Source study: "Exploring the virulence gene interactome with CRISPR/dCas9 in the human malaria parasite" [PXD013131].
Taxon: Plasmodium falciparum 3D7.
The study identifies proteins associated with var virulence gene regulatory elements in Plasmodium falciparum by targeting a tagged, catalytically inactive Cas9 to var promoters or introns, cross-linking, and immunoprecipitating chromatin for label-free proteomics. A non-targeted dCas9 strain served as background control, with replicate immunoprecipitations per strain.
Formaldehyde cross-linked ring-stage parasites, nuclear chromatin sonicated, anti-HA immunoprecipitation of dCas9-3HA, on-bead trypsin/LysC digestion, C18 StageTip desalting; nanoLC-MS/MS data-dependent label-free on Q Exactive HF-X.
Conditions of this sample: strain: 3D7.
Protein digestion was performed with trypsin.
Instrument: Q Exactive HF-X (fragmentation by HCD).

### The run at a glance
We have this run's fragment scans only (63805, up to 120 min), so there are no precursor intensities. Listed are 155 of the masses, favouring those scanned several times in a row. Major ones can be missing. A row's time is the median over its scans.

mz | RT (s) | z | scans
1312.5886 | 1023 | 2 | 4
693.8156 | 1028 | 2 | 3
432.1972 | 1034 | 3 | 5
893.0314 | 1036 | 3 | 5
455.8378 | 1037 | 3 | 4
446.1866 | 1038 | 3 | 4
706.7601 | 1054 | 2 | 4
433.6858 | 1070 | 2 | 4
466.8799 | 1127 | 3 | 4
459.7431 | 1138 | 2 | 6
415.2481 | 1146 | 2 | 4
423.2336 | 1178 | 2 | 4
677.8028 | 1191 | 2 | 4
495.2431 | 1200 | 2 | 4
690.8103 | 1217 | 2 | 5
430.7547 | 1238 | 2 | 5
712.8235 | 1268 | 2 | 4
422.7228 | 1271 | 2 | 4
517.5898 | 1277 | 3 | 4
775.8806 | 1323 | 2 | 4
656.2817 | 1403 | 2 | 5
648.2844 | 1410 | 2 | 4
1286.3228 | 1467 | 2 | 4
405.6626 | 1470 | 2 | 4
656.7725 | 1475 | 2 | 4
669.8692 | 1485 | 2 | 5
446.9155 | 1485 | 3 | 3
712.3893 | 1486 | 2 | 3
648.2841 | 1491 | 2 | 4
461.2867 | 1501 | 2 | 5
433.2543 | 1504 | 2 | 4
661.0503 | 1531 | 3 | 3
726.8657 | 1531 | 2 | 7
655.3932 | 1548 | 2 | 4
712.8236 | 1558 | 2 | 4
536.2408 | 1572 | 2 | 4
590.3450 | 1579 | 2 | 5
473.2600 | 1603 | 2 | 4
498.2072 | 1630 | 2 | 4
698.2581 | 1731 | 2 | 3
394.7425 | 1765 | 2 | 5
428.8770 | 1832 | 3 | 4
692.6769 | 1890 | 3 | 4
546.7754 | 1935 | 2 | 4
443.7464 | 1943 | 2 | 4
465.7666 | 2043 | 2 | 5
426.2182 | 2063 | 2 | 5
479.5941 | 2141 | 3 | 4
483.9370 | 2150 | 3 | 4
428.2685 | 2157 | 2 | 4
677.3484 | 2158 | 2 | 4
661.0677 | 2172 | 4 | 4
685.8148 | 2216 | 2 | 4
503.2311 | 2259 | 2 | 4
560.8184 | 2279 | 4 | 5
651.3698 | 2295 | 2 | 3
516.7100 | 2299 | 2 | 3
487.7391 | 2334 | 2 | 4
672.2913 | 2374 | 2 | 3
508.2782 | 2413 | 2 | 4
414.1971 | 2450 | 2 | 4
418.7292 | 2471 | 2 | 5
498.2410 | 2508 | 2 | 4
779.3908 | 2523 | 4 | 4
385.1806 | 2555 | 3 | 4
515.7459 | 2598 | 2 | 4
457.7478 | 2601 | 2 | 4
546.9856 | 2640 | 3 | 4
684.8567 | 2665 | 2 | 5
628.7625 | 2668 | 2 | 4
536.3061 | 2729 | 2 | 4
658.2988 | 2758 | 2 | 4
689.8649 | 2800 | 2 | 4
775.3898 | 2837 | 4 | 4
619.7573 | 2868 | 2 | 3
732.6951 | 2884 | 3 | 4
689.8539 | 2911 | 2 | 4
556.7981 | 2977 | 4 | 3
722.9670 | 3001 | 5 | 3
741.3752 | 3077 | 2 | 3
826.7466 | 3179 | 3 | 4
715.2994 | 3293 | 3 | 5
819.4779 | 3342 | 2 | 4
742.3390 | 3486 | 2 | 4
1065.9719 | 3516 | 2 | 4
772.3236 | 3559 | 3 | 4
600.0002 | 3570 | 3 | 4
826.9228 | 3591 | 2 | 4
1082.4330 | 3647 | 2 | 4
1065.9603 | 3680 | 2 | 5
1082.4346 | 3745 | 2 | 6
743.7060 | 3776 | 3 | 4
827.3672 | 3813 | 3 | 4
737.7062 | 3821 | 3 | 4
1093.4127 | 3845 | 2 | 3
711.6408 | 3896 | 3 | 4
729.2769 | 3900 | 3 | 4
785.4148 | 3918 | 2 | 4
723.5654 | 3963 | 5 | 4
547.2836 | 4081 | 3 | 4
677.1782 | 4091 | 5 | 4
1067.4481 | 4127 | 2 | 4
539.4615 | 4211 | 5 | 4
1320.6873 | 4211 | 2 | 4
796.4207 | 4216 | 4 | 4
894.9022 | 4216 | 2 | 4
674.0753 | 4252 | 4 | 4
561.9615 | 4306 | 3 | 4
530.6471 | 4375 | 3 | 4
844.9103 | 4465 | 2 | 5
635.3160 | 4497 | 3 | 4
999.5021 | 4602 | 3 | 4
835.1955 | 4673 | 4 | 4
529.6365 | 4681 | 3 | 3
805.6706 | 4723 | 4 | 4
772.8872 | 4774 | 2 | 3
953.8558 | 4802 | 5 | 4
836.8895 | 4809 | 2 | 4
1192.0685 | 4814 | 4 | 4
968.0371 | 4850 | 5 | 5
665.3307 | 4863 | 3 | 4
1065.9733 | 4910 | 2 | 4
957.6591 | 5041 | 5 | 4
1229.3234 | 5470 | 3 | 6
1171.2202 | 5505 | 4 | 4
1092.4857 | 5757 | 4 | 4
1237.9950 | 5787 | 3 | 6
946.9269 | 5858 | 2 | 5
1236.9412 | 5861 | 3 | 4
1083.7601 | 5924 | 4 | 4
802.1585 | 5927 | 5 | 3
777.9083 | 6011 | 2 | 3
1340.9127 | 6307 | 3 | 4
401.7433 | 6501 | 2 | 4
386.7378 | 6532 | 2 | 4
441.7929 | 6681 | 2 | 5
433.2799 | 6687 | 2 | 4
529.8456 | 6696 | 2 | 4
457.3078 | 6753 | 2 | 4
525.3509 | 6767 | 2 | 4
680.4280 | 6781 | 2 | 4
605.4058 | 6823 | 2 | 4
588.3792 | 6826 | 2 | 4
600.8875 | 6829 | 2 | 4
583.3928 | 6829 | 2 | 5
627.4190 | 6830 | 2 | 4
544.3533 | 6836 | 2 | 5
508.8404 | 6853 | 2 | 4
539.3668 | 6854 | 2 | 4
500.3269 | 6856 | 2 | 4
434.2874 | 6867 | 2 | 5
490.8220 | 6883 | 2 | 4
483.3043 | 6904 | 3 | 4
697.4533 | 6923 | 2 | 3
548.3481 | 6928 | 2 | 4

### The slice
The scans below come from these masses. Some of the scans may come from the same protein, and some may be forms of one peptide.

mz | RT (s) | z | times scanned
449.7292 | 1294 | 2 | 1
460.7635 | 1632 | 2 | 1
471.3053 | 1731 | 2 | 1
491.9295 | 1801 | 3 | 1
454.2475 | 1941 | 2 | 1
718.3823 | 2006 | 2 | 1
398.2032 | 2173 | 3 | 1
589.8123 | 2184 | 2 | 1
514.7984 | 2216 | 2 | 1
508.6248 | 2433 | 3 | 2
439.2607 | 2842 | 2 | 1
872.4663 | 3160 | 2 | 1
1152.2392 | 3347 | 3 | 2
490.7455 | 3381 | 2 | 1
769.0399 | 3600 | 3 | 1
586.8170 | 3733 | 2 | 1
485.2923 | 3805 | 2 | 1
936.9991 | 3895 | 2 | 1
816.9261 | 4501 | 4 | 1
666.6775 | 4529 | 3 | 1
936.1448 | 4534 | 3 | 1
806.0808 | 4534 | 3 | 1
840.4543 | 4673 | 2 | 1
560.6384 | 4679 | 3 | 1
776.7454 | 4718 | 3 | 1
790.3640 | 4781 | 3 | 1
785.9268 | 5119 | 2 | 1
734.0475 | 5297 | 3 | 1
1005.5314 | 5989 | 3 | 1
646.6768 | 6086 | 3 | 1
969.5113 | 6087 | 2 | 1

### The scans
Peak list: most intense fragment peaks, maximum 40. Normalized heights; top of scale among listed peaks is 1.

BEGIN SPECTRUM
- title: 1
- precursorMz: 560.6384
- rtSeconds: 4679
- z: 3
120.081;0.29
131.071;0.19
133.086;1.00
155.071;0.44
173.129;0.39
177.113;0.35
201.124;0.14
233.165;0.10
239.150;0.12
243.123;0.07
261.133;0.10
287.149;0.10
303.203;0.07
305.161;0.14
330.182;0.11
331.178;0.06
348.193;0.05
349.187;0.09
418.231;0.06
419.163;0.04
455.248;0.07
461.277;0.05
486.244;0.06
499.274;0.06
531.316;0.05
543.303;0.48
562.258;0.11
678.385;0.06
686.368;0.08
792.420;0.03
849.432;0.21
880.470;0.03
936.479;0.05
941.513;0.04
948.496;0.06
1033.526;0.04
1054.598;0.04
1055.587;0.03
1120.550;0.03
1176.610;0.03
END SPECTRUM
Peptide call: VTFIVSPGSNFIDGVK [confident]
Annotation:
173.129: a2
120.081: imm F
201.124: b2
330.182: b3-H2O
303.203: y3
678.385: y6
331.178: y6-NH3 2+
418.231: y4
461.277: b4
531.316: y5
348.193: b3
936.479: y9
1033.526: y10
792.420: y7

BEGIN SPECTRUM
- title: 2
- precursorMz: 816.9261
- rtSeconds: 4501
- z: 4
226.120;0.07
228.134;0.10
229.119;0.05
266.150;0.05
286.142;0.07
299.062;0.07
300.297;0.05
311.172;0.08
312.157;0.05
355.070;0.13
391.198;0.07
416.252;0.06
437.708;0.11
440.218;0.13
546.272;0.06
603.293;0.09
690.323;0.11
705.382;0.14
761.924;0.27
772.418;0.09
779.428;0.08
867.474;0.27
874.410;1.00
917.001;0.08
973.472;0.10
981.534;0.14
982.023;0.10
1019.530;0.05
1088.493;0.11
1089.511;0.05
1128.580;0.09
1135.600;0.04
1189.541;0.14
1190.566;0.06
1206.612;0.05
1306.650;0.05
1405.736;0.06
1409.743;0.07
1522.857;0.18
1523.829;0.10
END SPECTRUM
Peptide call: TLDKVNALQHFAALPNVELTDVPSSGPMGNK with an M+1 precursor [probable]
Annotation:
874.410: y9
867.474: b16 2+
761.924: b14 2+
1522.857: b14
705.382: b13 2+
1189.541: y12
981.534: b18 2+
440.218: PNVE internal
690.323: y7
1088.493: y11
437.708: y9 2+
973.472: y10
603.293: y6
917.001: b17 2+
311.172: PNV internal
1409.743: b13
546.272: y5
312.157: b3-H2O
229.119: LD internal

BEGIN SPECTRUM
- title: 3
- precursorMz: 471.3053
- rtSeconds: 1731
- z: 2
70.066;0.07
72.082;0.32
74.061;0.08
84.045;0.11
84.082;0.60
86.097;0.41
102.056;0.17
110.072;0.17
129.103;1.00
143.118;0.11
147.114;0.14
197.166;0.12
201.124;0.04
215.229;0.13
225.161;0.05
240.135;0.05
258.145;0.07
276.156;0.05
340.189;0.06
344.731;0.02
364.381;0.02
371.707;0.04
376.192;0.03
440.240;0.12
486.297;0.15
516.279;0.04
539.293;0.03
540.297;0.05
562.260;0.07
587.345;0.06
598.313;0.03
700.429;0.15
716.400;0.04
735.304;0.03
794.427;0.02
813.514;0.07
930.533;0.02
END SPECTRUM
Peptide call: KIITPLEK [confident]
Annotation:
129.103: y1-H2O
84.082: imm K-NH3
86.097: imm L/I
102.056: imm E
700.429: y6
486.297: y4
147.114: y1
84.045: imm E-H2O
74.061: imm T
813.514: y7
258.145: y2-H2O
70.066: imm P
340.189: PLE internal
587.345: y5
276.156: y2
225.161: b2-NH3

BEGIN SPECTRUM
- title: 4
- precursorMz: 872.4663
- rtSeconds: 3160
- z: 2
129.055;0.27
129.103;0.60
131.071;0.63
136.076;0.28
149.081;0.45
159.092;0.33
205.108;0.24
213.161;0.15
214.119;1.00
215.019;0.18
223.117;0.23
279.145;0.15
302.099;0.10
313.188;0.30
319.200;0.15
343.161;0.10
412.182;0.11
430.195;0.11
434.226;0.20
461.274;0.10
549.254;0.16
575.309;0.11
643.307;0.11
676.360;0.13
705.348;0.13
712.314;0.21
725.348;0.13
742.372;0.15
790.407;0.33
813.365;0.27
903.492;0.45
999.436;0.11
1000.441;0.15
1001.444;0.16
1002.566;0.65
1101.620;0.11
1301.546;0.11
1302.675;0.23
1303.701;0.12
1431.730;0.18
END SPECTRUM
Peptide call: VNVESNVVINTNNLSK [confident]
Annotation:
214.119: b2
1002.566: y9
129.103: y1-H2O
903.492: y8
790.407: y7
313.188: b3
1302.675: y12
1431.730: y13
213.161: VI internal
742.372: b7
725.348: b7-NH3
676.360: y6
430.195: NVES internal
1101.620: y10
575.309: y5
643.307: b6
461.274: y4
343.161: NVE internal

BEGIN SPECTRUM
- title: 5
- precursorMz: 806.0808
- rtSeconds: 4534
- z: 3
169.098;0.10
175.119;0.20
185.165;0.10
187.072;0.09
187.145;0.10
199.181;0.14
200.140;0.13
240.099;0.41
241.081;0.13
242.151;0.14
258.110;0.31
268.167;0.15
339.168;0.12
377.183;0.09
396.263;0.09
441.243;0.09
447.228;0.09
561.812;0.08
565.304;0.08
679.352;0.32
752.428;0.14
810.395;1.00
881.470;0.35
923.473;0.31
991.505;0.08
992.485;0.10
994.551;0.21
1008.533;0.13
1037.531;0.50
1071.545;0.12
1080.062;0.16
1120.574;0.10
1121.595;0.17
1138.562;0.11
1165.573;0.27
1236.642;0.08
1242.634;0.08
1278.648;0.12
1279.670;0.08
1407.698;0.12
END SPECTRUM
Peptide call: EQPGLKENIELQNIMNNYIR [confident]
Annotation:
810.395: y6
1037.531: y8
240.099: b2-H2O
679.352: y5
258.110: b2
923.473: y7
1165.573: y9
175.119: y1
1080.062: y18 2+
242.151: LQ internal
241.081: b2-NH3
1407.698: y11
1071.545: y18-NH3 2+
1278.648: y10
1138.562: b10
1120.574: b10-H2O
992.485: b9-NH3
565.304: y4
991.505: b9-H2O

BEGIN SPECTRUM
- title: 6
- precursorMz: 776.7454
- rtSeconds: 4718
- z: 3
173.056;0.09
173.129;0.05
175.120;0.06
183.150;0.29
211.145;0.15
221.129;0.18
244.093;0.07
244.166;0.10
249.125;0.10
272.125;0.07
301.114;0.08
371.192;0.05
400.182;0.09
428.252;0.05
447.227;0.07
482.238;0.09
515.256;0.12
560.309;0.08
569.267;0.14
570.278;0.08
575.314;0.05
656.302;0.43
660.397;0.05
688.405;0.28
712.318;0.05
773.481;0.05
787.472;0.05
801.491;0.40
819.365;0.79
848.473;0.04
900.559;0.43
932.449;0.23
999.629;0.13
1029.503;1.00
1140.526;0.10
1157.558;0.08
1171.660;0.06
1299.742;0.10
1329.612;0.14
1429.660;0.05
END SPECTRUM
Peptide call: KIADFIIVVGDQPIYSSGYSR [possible] / KIADFLIVVGDQPIYSSGYSR [possible]
Annotation, taking the likeliest candidate:
1029.503: y9
819.365: y7
656.302: y6
900.559: b8
801.491: b7
183.150: PI-CO internal
688.405: b6
932.449: y8
211.145: PI internal
569.267: y5
1329.612: y12
999.629: b9
515.256: y9 2+
1299.742: b12
173.056: GD internal
482.238: y4
400.182: VGDQ internal
301.114: GDQ internal
570.278: y10-H2O 2+
1157.558: y10
272.125: VGD internal
447.227: IADF internal
244.093: DQ internal
175.120: y1
428.252: b4
371.192: VVGD internal

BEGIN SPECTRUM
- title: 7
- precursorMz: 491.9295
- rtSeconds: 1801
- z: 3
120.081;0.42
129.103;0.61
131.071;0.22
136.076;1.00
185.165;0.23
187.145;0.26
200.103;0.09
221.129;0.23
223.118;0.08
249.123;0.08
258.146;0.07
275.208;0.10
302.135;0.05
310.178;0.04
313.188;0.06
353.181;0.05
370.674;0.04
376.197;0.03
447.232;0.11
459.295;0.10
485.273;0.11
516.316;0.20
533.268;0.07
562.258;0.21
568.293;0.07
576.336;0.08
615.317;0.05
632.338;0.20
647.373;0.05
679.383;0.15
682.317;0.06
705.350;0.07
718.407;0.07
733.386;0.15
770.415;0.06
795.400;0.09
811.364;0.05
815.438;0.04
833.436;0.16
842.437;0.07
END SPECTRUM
Peptide call: KENLFYYGPSKK [confident]
Annotation:
136.076: imm Y
129.103: y1-H2O
120.081: imm F
632.338: b5
516.316: y5
679.383: y6
485.273: b4
459.295: y4
275.208: y2
795.400: b6
258.146: b2
842.437: y7
313.188: PSK internal
615.317: b5-NH3

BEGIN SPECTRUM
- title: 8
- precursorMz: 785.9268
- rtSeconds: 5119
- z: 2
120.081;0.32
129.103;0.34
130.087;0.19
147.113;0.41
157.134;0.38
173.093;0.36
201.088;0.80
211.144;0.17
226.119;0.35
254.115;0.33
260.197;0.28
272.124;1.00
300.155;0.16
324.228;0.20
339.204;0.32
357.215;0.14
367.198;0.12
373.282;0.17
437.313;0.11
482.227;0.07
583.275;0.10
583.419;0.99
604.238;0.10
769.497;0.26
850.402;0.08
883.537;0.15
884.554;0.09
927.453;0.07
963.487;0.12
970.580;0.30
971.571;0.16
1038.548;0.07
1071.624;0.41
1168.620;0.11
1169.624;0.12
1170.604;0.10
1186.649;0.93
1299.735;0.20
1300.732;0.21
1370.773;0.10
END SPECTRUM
Peptide call: EAAIDTSNWPLLLK [confident]
Annotation:
272.124: b3
583.419: y5
1186.649: y10
201.088: b2
147.113: y1
1071.624: y9
173.093: a2
129.103: y1-H2O
254.115: b3-H2O
970.580: y8
260.197: y2
769.497: y6
1300.732: y11 isotope
1299.735: y11
324.228: PLL internal
130.087: y1-NH3
373.282: y3
211.144: PL internal
300.155: AID internal
883.537: y7
1169.624: y10-NH3
367.198: b4-H2O
437.313: PLLL internal
1370.773: y12
583.275: b6-H2O
482.227: b5-H2O

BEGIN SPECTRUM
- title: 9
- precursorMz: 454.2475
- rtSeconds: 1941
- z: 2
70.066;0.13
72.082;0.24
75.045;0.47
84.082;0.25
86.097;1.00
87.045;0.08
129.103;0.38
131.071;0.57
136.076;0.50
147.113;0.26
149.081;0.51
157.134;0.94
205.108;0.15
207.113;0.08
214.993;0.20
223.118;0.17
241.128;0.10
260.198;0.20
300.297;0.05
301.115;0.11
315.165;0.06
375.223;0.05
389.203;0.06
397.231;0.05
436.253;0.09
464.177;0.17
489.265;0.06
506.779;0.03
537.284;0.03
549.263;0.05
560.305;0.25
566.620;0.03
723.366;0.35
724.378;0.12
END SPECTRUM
Peptide call: ALYANDIK [probable]
Annotation:
86.097: imm L/I
157.134: a2
136.076: imm Y
129.103: y1-H2O
723.366: y6
147.113: y1
84.082: imm K-NH3
560.305: y5
260.198: y2
464.177: YAND internal
301.115: AND internal
489.265: y4
375.223: y3

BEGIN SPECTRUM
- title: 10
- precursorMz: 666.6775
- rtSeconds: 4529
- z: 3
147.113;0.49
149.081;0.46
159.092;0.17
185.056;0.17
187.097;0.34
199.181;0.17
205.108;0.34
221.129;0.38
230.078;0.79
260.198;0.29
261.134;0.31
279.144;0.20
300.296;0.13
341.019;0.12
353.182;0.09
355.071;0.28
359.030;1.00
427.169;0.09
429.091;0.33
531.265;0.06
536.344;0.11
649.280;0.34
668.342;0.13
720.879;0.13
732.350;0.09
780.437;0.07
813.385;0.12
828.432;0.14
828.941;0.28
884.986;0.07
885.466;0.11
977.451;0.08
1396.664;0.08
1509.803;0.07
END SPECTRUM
Peptide call: DNLSKDEEFLRDYILK [probable]
Annotation:
230.078: b2
147.113: y1
260.198: y2
828.432: y13 2+
720.879: y11 2+
813.385: b13 2+
536.344: y4
884.986: y14 2+

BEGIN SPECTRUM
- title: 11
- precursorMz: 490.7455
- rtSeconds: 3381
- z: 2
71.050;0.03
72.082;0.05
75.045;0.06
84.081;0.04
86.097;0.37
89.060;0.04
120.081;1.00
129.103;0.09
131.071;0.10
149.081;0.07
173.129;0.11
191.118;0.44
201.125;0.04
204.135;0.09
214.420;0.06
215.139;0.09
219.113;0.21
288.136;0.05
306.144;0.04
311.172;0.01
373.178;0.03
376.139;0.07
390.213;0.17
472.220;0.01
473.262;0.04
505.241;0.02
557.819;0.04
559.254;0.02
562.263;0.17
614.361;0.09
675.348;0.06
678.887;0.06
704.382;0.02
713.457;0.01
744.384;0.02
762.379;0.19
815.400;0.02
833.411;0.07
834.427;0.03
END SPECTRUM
Peptide call: FASLGDWGK [confident]
Annotation:
120.081: imm F
191.118: a2
86.097: imm L/I
219.113: b2
762.379: y7
390.213: y3
562.263: y5
173.129: SL-CO internal
204.135: y2
129.103: y1-H2O
833.411: y8
675.348: y6
288.136: b3-H2O
84.081: imm K-NH3
306.144: b3
201.125: SL internal
373.178: y7-NH3 2+
505.241: y4
815.400: y8-H2O
472.220: LGDW internal

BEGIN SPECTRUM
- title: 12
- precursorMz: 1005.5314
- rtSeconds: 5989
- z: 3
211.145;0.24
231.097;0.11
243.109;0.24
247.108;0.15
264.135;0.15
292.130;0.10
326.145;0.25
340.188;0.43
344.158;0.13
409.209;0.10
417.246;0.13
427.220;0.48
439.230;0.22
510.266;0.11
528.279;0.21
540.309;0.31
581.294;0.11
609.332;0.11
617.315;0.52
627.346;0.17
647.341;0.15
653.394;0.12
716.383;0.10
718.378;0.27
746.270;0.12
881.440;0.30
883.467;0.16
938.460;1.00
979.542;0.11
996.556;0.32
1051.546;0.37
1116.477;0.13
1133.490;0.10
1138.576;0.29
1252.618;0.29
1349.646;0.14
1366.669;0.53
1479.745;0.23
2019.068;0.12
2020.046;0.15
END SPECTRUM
Peptide call: NQTIAVQQLPSLEIINNSIGYATELER [confident]
Annotation:
938.460: y8
1366.669: y12
427.220: PSLE internal
1051.546: y9
996.556: b9
881.440: y7
1252.618: y11
1138.576: y10
718.378: y6
326.145: b3-H2O
211.145: LP internal
243.109: b2
1479.745: y13
439.230: b4-H2O
528.279: b5
627.346: b6
883.467: b8
647.341: y5
1349.646: y12-NH3
417.246: y3
344.158: b3
653.394: PSLEII internal
2019.068: y18
510.266: b5-H2O
231.097: TE internal
609.332: b6-H2O
292.130: GYA internal

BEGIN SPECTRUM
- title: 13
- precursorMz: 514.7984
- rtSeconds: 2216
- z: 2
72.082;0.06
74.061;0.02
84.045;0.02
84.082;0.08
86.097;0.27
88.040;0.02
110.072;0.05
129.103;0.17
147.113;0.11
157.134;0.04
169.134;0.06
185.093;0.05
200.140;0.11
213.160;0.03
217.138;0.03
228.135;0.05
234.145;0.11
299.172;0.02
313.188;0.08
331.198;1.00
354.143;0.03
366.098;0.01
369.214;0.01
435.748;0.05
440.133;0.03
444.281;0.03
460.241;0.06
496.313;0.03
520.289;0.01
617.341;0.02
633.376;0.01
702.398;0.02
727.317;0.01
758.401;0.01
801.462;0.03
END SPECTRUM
Peptide call: NLAIGIYHK [possible]
Annotation:
86.097: imm L/I
129.103: y1-H2O
200.140: a2
147.113: y1
84.082: imm K-NH3
110.072: imm H
228.135: b2
801.462: y7
299.172: b3
617.341: y5

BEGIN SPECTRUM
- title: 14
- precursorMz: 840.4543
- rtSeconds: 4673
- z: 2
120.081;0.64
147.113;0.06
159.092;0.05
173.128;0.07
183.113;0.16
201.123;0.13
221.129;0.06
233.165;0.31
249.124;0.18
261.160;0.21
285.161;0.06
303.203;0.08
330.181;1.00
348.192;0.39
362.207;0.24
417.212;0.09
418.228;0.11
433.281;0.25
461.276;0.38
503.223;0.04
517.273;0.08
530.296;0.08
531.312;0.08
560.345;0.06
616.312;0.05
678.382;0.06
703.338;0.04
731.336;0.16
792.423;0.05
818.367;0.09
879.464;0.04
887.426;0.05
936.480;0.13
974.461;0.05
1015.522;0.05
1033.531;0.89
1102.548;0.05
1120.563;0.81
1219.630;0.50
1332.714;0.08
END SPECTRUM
The same neutral mass as scan 1, in a different charge state and at about the same time. Shared peaks include that scan's b4, y3, y4, y5, y6, y7, y9 and y10.
Peptide call: VTFIVSPGSNFIDGVK [confident]
Annotation:
330.181: b3-H2O
1033.531: y10
1120.563: y11
120.081: imm F
1219.630: y12
348.192: b3
461.276: b4
233.165: FI-CO internal
433.281: a4
362.207: TFI internal
261.160: FI internal
249.124: TF internal
183.113: b2-H2O
201.123: b2
936.480: y9
418.228: y4
531.312: y5
303.203: y3
1332.714: y13
517.273: y10 2+
173.128: a2
560.345: b5
147.113: y1
221.129: TF-CO internal
678.382: y6
1102.548: y11-H2O
616.312: PGSNFI internal
792.423: y7
1015.522: y10-H2O
879.464: y8
503.223: PGSNF internal

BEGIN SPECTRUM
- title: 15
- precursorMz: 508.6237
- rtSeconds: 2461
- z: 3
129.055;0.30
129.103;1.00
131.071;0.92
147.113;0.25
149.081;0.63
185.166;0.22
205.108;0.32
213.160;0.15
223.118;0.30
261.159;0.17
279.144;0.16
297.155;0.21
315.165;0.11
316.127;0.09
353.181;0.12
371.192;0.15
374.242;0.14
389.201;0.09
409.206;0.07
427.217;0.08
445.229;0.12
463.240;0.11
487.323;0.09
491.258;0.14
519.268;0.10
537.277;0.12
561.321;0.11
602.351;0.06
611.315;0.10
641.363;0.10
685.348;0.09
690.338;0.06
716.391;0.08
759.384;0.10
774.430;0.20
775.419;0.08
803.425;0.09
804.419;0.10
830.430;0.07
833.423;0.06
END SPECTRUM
Peptide call: IKLPNQNNDILNK [probable]
Annotation:
129.103: y1-H2O
147.113: y1
261.159: y2
374.242: y3
519.268: b9 2+
487.323: y4
716.391: y6
830.430: y7
602.351: y5

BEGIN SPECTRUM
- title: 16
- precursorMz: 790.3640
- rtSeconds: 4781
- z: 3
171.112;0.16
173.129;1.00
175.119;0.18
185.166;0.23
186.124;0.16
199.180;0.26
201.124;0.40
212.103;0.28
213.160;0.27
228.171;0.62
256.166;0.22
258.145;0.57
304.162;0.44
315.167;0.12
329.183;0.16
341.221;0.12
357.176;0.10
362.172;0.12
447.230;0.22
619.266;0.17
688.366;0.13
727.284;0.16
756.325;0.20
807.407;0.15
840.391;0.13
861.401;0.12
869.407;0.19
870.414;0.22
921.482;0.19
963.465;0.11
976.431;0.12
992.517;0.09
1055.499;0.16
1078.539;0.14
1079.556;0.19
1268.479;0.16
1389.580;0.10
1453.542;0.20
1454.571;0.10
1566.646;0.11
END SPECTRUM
Peptide call: SLGAFDVLLNASDYM(+15.99)HAEDER [confident]
Annotation:
173.129: a2
258.145: b3
304.162: y2
201.124: b2
213.160: VL internal
185.166: VL-CO internal
1453.542: y12
756.325: y6
175.119: y1
619.266: y5
1268.479: y10
329.183: b4
171.112: LG internal
727.284: y12 2+
362.172: FDV internal
1566.646: y13

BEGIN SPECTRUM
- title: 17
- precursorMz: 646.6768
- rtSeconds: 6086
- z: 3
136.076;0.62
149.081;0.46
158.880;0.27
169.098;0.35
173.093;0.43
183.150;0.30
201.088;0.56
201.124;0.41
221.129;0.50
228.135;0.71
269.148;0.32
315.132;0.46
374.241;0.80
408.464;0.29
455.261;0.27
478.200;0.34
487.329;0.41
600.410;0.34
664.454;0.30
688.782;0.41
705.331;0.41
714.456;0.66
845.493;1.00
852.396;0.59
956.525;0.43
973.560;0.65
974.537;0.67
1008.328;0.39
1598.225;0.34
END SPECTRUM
Peptide call: AENYLNFLQMNLLNLK [confident]
Annotation:
845.493: y7
374.241: y3
228.135: LN internal
714.456: y6
973.560: y8
136.076: imm Y
852.396: b7
201.088: b2
315.132: b3
956.525: y8-NH3
173.093: a2
705.331: b6
487.329: y4
478.200: b4
600.410: y5

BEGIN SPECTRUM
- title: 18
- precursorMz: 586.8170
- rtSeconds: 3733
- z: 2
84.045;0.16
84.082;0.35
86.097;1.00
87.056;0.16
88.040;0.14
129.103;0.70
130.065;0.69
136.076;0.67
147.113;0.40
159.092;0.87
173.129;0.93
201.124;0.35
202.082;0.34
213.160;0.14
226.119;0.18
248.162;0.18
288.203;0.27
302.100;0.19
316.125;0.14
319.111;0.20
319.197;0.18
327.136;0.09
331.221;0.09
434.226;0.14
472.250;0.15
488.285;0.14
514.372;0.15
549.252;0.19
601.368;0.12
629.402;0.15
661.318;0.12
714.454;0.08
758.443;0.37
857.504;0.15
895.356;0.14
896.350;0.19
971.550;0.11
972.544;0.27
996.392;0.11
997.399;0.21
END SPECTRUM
Peptide call: SNNVEDLLLR [confident]
Annotation:
86.097: imm L/I
758.443: y6
202.082: b2
288.203: y2
84.045: imm E-H2O
87.056: imm N
629.402: y5
514.372: y4
857.504: y7
88.040: imm D
316.125: b3
971.550: y8

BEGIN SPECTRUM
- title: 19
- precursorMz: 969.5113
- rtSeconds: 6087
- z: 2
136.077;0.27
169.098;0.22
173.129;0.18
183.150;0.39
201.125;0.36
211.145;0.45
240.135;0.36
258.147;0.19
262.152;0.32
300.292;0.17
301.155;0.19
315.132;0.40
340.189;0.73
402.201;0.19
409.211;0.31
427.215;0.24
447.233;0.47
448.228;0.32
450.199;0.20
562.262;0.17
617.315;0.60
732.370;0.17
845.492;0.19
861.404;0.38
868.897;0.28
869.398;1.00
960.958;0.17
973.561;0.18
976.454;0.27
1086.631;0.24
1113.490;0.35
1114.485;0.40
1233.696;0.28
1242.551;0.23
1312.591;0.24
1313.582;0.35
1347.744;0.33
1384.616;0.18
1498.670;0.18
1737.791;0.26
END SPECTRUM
Same neutral mass as scan 17, at another charge and at about the same time. Shared peaks include scan 17's b3, y7 and y8.
Peptide call: AENYLNFLQMNLLNLK [probable]
Annotation:
315.132: b3
1347.744: y11
1233.696: y10
136.077: imm Y
1086.631: y9
845.492: y7
973.561: y8

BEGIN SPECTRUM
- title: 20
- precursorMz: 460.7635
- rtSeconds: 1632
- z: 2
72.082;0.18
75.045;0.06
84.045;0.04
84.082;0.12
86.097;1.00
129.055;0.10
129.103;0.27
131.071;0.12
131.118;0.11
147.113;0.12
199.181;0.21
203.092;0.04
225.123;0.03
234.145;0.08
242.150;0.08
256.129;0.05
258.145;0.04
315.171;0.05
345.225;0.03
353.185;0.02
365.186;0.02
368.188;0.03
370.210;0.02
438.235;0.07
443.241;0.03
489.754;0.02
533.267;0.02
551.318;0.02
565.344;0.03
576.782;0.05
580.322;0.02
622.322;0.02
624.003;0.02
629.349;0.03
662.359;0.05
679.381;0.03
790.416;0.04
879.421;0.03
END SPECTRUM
Peptide call: LQQIYQK [probable]
Annotation:
86.097: imm L/I
129.103: y1-H2O
84.082: imm K-NH3
147.113: y1
242.150: b2
438.235: y3
662.359: y5-NH3
84.045: imm Q-NH3
258.145: y2-NH3
790.416: y6-NH3
679.381: y5
225.123: b2-NH3
551.318: y4
353.185: b3-NH3
370.210: b3

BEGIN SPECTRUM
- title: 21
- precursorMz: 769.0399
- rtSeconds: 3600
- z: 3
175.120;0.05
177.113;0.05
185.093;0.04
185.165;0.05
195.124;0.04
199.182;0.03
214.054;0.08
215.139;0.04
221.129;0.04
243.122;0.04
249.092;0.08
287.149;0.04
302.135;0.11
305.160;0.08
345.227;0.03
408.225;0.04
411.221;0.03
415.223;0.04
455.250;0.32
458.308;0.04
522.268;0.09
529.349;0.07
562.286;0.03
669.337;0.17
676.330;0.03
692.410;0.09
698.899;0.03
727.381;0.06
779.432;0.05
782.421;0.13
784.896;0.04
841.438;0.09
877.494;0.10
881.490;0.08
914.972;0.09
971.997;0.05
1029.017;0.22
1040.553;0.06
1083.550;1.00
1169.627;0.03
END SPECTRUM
Peptide call: TM(+15.99)NNFLDREQYGQYALAVR [confident]
Annotation:
1029.017: y17 2+
877.494: y8
692.410: y6
841.438: y14 2+
914.972: y15 2+
249.092: b2
529.349: y5
727.381: y12 2+
1040.553: y9
971.997: y16 2+
175.120: y1
784.896: y13 2+
458.308: y4
185.093: b2-CH4SO
345.227: y3

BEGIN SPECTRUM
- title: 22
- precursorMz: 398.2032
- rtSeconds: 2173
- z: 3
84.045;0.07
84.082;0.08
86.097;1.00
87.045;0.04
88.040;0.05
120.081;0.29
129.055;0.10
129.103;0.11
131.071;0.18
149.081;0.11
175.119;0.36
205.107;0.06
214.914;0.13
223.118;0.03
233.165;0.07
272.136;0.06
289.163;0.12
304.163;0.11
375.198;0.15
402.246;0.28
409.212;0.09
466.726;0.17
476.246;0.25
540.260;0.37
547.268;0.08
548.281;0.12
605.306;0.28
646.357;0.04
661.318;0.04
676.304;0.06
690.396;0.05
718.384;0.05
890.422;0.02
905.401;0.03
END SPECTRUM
Peptide call: LFDRDEIER [confident]
Annotation:
86.097: imm L/I
540.260: y8 2+
175.119: y1
120.081: imm F
466.726: y7 2+
304.163: y2
409.212: y6 2+
84.045: imm E-H2O
233.165: a2
272.136: DR internal
88.040: imm D
661.318: y5
Apparently also in the isolation window: RYLDGLTAER (3+, m/z 398.55): y3 375.198, y4 476.246, b4 548.281, b5 605.306, y6 646.357, b6 718.384

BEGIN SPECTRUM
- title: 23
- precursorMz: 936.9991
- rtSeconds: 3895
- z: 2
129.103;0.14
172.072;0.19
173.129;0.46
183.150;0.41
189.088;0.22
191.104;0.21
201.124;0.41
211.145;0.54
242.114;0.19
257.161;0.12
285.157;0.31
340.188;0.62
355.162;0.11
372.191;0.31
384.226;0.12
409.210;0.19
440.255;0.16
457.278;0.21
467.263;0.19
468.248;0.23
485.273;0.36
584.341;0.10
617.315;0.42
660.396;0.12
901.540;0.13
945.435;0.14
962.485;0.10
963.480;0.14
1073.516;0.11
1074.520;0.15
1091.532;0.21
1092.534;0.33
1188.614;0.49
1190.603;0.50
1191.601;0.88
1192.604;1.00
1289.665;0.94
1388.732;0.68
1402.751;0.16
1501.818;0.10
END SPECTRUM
Peptide call: TVGNIVTGDDLQTDVVVK [probable]
Annotation:
1289.665: y12
1388.732: y13
1188.614: y11
173.129: a2
201.124: b2
485.273: b5
285.157: GNI internal
372.191: b4
468.248: b5-NH3
457.278: a5
467.263: b5-H2O
129.103: y1-H2O
901.540: y8
660.396: y6
384.226: VGNI internal
355.162: b4-NH3
1501.818: y14
584.341: b6

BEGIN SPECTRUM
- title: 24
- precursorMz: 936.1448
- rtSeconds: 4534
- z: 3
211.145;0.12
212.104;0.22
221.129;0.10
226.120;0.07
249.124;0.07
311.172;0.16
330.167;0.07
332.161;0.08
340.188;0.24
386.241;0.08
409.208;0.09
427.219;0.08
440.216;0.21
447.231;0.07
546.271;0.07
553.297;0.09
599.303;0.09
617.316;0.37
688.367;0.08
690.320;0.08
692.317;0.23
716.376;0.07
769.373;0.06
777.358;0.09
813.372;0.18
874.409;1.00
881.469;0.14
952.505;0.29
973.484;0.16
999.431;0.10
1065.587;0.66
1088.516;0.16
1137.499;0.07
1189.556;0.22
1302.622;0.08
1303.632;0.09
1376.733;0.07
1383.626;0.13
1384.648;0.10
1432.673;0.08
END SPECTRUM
Peptide call: VNALQHFAALPNVELTDVPSSGPMGNK [probable]
Annotation:
874.409: y9
1065.587: b10
952.505: b9
1189.556: y12
212.104: PN internal
440.216: PNVE internal
973.484: y10
311.172: PNV internal
1088.516: y11
881.469: b8
211.145: LP internal
777.358: y8
553.297: PNVEL internal
1303.632: y13 isotope
688.367: b13 2+
1302.622: y13
690.320: y7
546.271: y5
330.167: LTD internal

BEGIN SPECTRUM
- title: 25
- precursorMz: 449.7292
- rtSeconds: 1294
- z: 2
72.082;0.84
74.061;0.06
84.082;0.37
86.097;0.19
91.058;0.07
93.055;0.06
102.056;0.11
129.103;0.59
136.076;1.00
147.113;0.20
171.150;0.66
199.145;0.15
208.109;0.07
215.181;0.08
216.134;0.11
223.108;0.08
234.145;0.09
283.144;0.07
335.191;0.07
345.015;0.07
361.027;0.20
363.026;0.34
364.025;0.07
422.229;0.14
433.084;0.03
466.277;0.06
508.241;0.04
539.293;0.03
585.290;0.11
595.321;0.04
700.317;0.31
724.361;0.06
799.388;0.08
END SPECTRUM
Peptide call: VVDYSTSK [confident]
Annotation:
136.076: imm Y
72.082: imm V
171.150: a2
129.103: y1-H2O
84.082: imm K-NH3
700.317: y6
147.113: y1
199.145: b2
422.229: y4
216.134: y2-H2O
585.290: y5
234.145: y2
799.388: y7
335.191: y3
74.061: imm T
Apparently also in the isolation window: YSKEIEEYRK (3+, m/z 448.90): y3 466.277, b4 508.241, y4 595.321, y5 724.361

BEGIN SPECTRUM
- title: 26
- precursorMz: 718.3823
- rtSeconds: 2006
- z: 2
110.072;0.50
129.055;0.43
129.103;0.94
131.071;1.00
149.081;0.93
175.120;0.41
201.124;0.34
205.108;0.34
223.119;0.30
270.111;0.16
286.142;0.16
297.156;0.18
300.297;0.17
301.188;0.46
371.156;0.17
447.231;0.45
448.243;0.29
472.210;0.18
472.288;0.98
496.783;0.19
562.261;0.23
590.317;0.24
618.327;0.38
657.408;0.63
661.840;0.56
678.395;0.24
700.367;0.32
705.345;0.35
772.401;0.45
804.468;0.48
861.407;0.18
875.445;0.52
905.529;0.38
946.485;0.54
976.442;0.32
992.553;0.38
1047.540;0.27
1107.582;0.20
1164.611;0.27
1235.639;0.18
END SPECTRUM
Peptide call: LSAGDSTFGKPTVR [confident]
Annotation:
472.288: y4
657.408: y6
661.840: y13 2+
946.485: b10-H2O
804.468: y7
175.120: y1
618.327: y12 2+
992.553: y9
905.529: y8
201.124: b2
1164.611: y11
1107.582: y10
496.783: y9 2+
1235.639: y12

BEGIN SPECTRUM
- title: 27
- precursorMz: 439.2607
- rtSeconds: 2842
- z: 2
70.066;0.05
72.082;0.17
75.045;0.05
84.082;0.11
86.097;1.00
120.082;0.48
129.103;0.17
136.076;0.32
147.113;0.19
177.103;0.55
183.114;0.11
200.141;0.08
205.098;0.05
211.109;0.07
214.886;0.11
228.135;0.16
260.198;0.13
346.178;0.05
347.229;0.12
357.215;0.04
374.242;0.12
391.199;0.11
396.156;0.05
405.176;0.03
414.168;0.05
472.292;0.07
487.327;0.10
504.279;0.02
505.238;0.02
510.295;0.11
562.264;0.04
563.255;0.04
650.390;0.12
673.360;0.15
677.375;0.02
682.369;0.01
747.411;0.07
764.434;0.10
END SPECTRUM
Peptide call: INYINIK [likely] / INYINLK [unlikely] / LNYLNIK [unlikely] / INYLNIK [unlikely]
Annotation, taking the likeliest candidate:
86.097: imm L/I
136.076: imm Y
147.113: y1
129.103: y1-H2O
228.135: b2
260.198: y2
374.242: y3
650.390: y5
391.199: b3
84.082: imm K-NH3
487.327: y4
764.434: y6
200.141: a2
211.109: b2-NH3
747.411: y6-NH3
357.215: y3-NH3
504.279: b4

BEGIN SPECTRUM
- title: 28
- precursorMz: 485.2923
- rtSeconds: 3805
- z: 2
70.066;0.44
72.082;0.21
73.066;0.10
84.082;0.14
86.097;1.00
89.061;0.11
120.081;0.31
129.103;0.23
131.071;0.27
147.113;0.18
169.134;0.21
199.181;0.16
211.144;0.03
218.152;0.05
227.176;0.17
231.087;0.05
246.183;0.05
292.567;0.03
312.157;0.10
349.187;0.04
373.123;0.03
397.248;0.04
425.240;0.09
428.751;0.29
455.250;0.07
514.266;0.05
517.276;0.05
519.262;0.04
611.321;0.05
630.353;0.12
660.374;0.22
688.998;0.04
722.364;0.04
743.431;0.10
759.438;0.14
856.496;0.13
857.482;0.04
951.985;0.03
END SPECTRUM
Peptide call: IPVDIWVK [confident]
Annotation:
86.097: imm L/I
70.066: imm P
428.751: y7 2+
129.103: y1-H2O
660.374: y5
72.082: imm V
147.113: y1
84.082: imm K-NH3
759.438: y6
856.496: y7
312.157: PVD internal
425.240: b4
246.183: y2
611.321: PVDIW internal
514.266: VDIW internal
397.248: a4
211.144: b2

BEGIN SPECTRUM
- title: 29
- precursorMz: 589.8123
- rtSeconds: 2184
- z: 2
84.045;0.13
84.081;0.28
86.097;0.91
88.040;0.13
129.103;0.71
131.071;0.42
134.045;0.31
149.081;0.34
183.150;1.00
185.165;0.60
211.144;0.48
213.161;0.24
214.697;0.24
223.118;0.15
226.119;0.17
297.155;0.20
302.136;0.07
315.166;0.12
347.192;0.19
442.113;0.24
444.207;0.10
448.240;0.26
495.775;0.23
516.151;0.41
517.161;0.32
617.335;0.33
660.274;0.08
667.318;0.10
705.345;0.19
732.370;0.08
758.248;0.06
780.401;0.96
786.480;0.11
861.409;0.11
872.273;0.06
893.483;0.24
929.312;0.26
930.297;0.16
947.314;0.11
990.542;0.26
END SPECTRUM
Peptide call: STPIYTNNLR [likely]
Annotation:
780.401: y6
86.097: imm L/I
617.335: y5
990.542: y8
893.483: y7
495.775: y8 2+

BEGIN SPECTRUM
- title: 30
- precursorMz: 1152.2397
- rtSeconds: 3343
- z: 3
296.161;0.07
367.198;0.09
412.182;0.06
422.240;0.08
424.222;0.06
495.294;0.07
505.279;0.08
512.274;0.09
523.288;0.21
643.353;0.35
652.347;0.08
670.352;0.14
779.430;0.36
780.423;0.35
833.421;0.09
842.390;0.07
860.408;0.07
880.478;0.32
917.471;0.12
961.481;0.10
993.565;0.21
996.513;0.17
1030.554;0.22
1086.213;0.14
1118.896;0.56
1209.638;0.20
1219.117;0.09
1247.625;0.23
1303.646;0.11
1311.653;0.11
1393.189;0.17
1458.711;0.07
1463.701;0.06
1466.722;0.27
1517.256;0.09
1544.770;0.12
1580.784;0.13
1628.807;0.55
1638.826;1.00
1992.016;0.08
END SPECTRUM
Peptide call: no confident match

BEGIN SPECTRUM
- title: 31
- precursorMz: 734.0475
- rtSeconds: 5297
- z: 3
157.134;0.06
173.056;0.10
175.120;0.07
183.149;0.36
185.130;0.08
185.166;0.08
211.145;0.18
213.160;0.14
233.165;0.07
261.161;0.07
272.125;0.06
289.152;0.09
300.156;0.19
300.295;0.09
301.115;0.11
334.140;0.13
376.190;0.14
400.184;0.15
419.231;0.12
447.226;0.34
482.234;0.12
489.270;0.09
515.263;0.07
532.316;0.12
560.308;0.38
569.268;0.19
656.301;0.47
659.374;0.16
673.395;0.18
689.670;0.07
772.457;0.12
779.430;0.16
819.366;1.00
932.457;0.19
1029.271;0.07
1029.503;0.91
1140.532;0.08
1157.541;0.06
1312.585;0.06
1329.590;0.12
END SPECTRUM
Peptide call: IADFIIVVGDQPIYSSGYSR [possible] / IADFLIVVGDQPIYSSGYSR [possible]
Annotation, taking the likeliest candidate:
819.366: y7
1029.503: y9
656.301: y6
560.308: b5
183.149: PI-CO internal
447.226: b4
932.457: y8
569.268: y5
300.156: b3
211.145: PI internal
673.395: b6
400.184: VGDQ internal
213.160: IV internal
376.190: DFI internal
334.140: ADF internal
1329.590: y12
419.231: a4
532.316: a5
482.234: y4
772.457: b7
301.115: GDQ internal
173.056: GD internal
489.270: DFII internal
185.166: IV-CO internal
185.130: b2
1140.532: y10-NH3
261.161: FI internal
175.120: y1
233.165: FI-CO internal
515.263: y9 2+
272.125: VGD internal
1312.585: y12-NH3
1157.541: y10
157.134: a2

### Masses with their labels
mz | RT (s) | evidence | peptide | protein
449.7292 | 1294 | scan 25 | VVDYSTSK | Eukaryotic translation initiation factor 5A (Q8I603)
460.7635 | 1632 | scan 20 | LQQIYQK | Transmembrane emp24 domain-containing protein, putative (A0A5K1K8K6)
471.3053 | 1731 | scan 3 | KIITPLEK | H/ACA ribonucleoprotein complex subunit 4, putative (Q8ILS0)
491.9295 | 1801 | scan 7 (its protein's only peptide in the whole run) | KENLFYYGPSKK | Pyrroline-5-carboxylate reductase, putative (Q8IDC6) (rests on one peptide)
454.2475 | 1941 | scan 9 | ALYANDIK | Rhoptry protein, putative (Q8IBN7)
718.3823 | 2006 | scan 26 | LSAGDSTFGKPTVR | Pv-fam-g protein (Q8IKS5)
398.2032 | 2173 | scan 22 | LFDRDEIER | Transcription elongation factor SPT5, putative (C6KSV4)
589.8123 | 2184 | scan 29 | STPIYTNNLR (uncertain) | non-specific serine/threonine protein kinase (Q8IJN3), if the peptide is right
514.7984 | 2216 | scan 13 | NLAIGIYHK (uncertain) | Transcription elongation factor SPT5, putative (C6KSV4), if the peptide is right
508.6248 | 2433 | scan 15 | IKLPNQNNDILNK | Signal recognition particle subunit SRP19 (Q8I5P4)
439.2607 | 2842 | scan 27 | INYINIK (I or L uncertain) | non-specific serine/threonine protein kinase (Q8IJN3)
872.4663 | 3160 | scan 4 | VNVESNVVINTNNLSK | Signal recognition particle subunit SRP19 (Q8I5P4)
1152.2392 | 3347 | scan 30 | unknown | -
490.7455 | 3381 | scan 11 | FASLGDWGK | GAP50
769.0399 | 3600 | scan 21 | TM(+15.99)NNFLDREQYGQYALAVR | DSG1 of Homo sapiens, a contaminant
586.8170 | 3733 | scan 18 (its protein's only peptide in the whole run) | SNNVEDLLLR | Mitochondrial Sam50 (A0A0N7EJ21) (rests on one peptide)
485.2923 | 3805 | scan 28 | IPVDIWVK | non-specific serine/threonine protein kinase (Q8IJN3)
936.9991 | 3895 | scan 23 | TVGNIVTGDDLQTDVVVK | Importin subunit alpha (Q8IAW0)
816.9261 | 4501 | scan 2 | TLDKVNALQHFAALPNVELTDVPSSGPMGNK with an M+1 precursor | GAP50
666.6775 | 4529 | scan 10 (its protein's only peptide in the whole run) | DNLSKDEEFLRDYILK | Protein KRI1, putative (Q8IB88) (rests on one peptide)
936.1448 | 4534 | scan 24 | VNALQHFAALPNVELTDVPSSGPMGNK | GAP50
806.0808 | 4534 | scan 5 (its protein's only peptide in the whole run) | EQPGLKENIELQNIMNNYIR | Cytochrome c oxidase subunit ApiCOX30, putative (Q8I2Z5) (rests on one peptide)
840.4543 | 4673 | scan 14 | VTFIVSPGSNFIDGVK | GAP50
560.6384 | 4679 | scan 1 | VTFIVSPGSNFIDGVK | GAP50
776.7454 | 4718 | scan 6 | KIADFIIVVGDQPIYSSGYSR (I or L uncertain) | GAP50
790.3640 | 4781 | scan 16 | SLGAFDVLLNASDYM(+15.99)HAEDER | Glideosome-associated protein 40, putative (Q8I3V1)
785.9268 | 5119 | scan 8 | EAAIDTSNWPLLLK | H/ACA ribonucleoprotein complex subunit 4, putative (Q8ILS0)
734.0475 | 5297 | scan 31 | IADFIIVVGDQPIYSSGYSR (I or L uncertain) | GAP50
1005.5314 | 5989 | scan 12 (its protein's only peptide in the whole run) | NQTIAVQQLPSLEIINNSIGYATELER | 26S proteasome regulatory subunit RPN12, putative (O77345) (rests on one peptide)
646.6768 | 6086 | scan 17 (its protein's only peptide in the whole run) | AENYLNFLQMNLLNLK | Plasmodium RESA N-terminal domain-containing protein (Q8I205) (rests on one peptide)
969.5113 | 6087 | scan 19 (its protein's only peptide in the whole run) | AENYLNFLQMNLLNLK | Plasmodium RESA N-terminal domain-containing protein (Q8I205) (rests on one peptide)

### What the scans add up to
- Scans 1, 2, 6, 11, 14, 24 and 31: 6 peptides of Glideosome-associated protein 50 (GAP50, Q8I2X3). These scans cover residues 29-37, 58-73, 211-231 and 334-364 of its 396 residues.
- Scans 3 and 8: 2 peptides of H/ACA ribonucleoprotein complex subunit 4, putative (PF3D7_1417500, Q8ILS0). These scans cover residues 16-29 and 256-263 of its 466 residues.
- Scans 4 and 15: 2 peptides of Signal recognition particle subunit SRP19 (PF3D7_1216300, Q8I5P4). These scans cover residues 100-112 and 128-143 of its 152 residues.
- Scans 27 and 28: 2 peptides of non-specific serine/threonine protein kinase (PF3D7_1016400, Q8IJN3). These scans cover residues 17-23 and 281-288 of its 609 residues. Scan 29 may belong here too.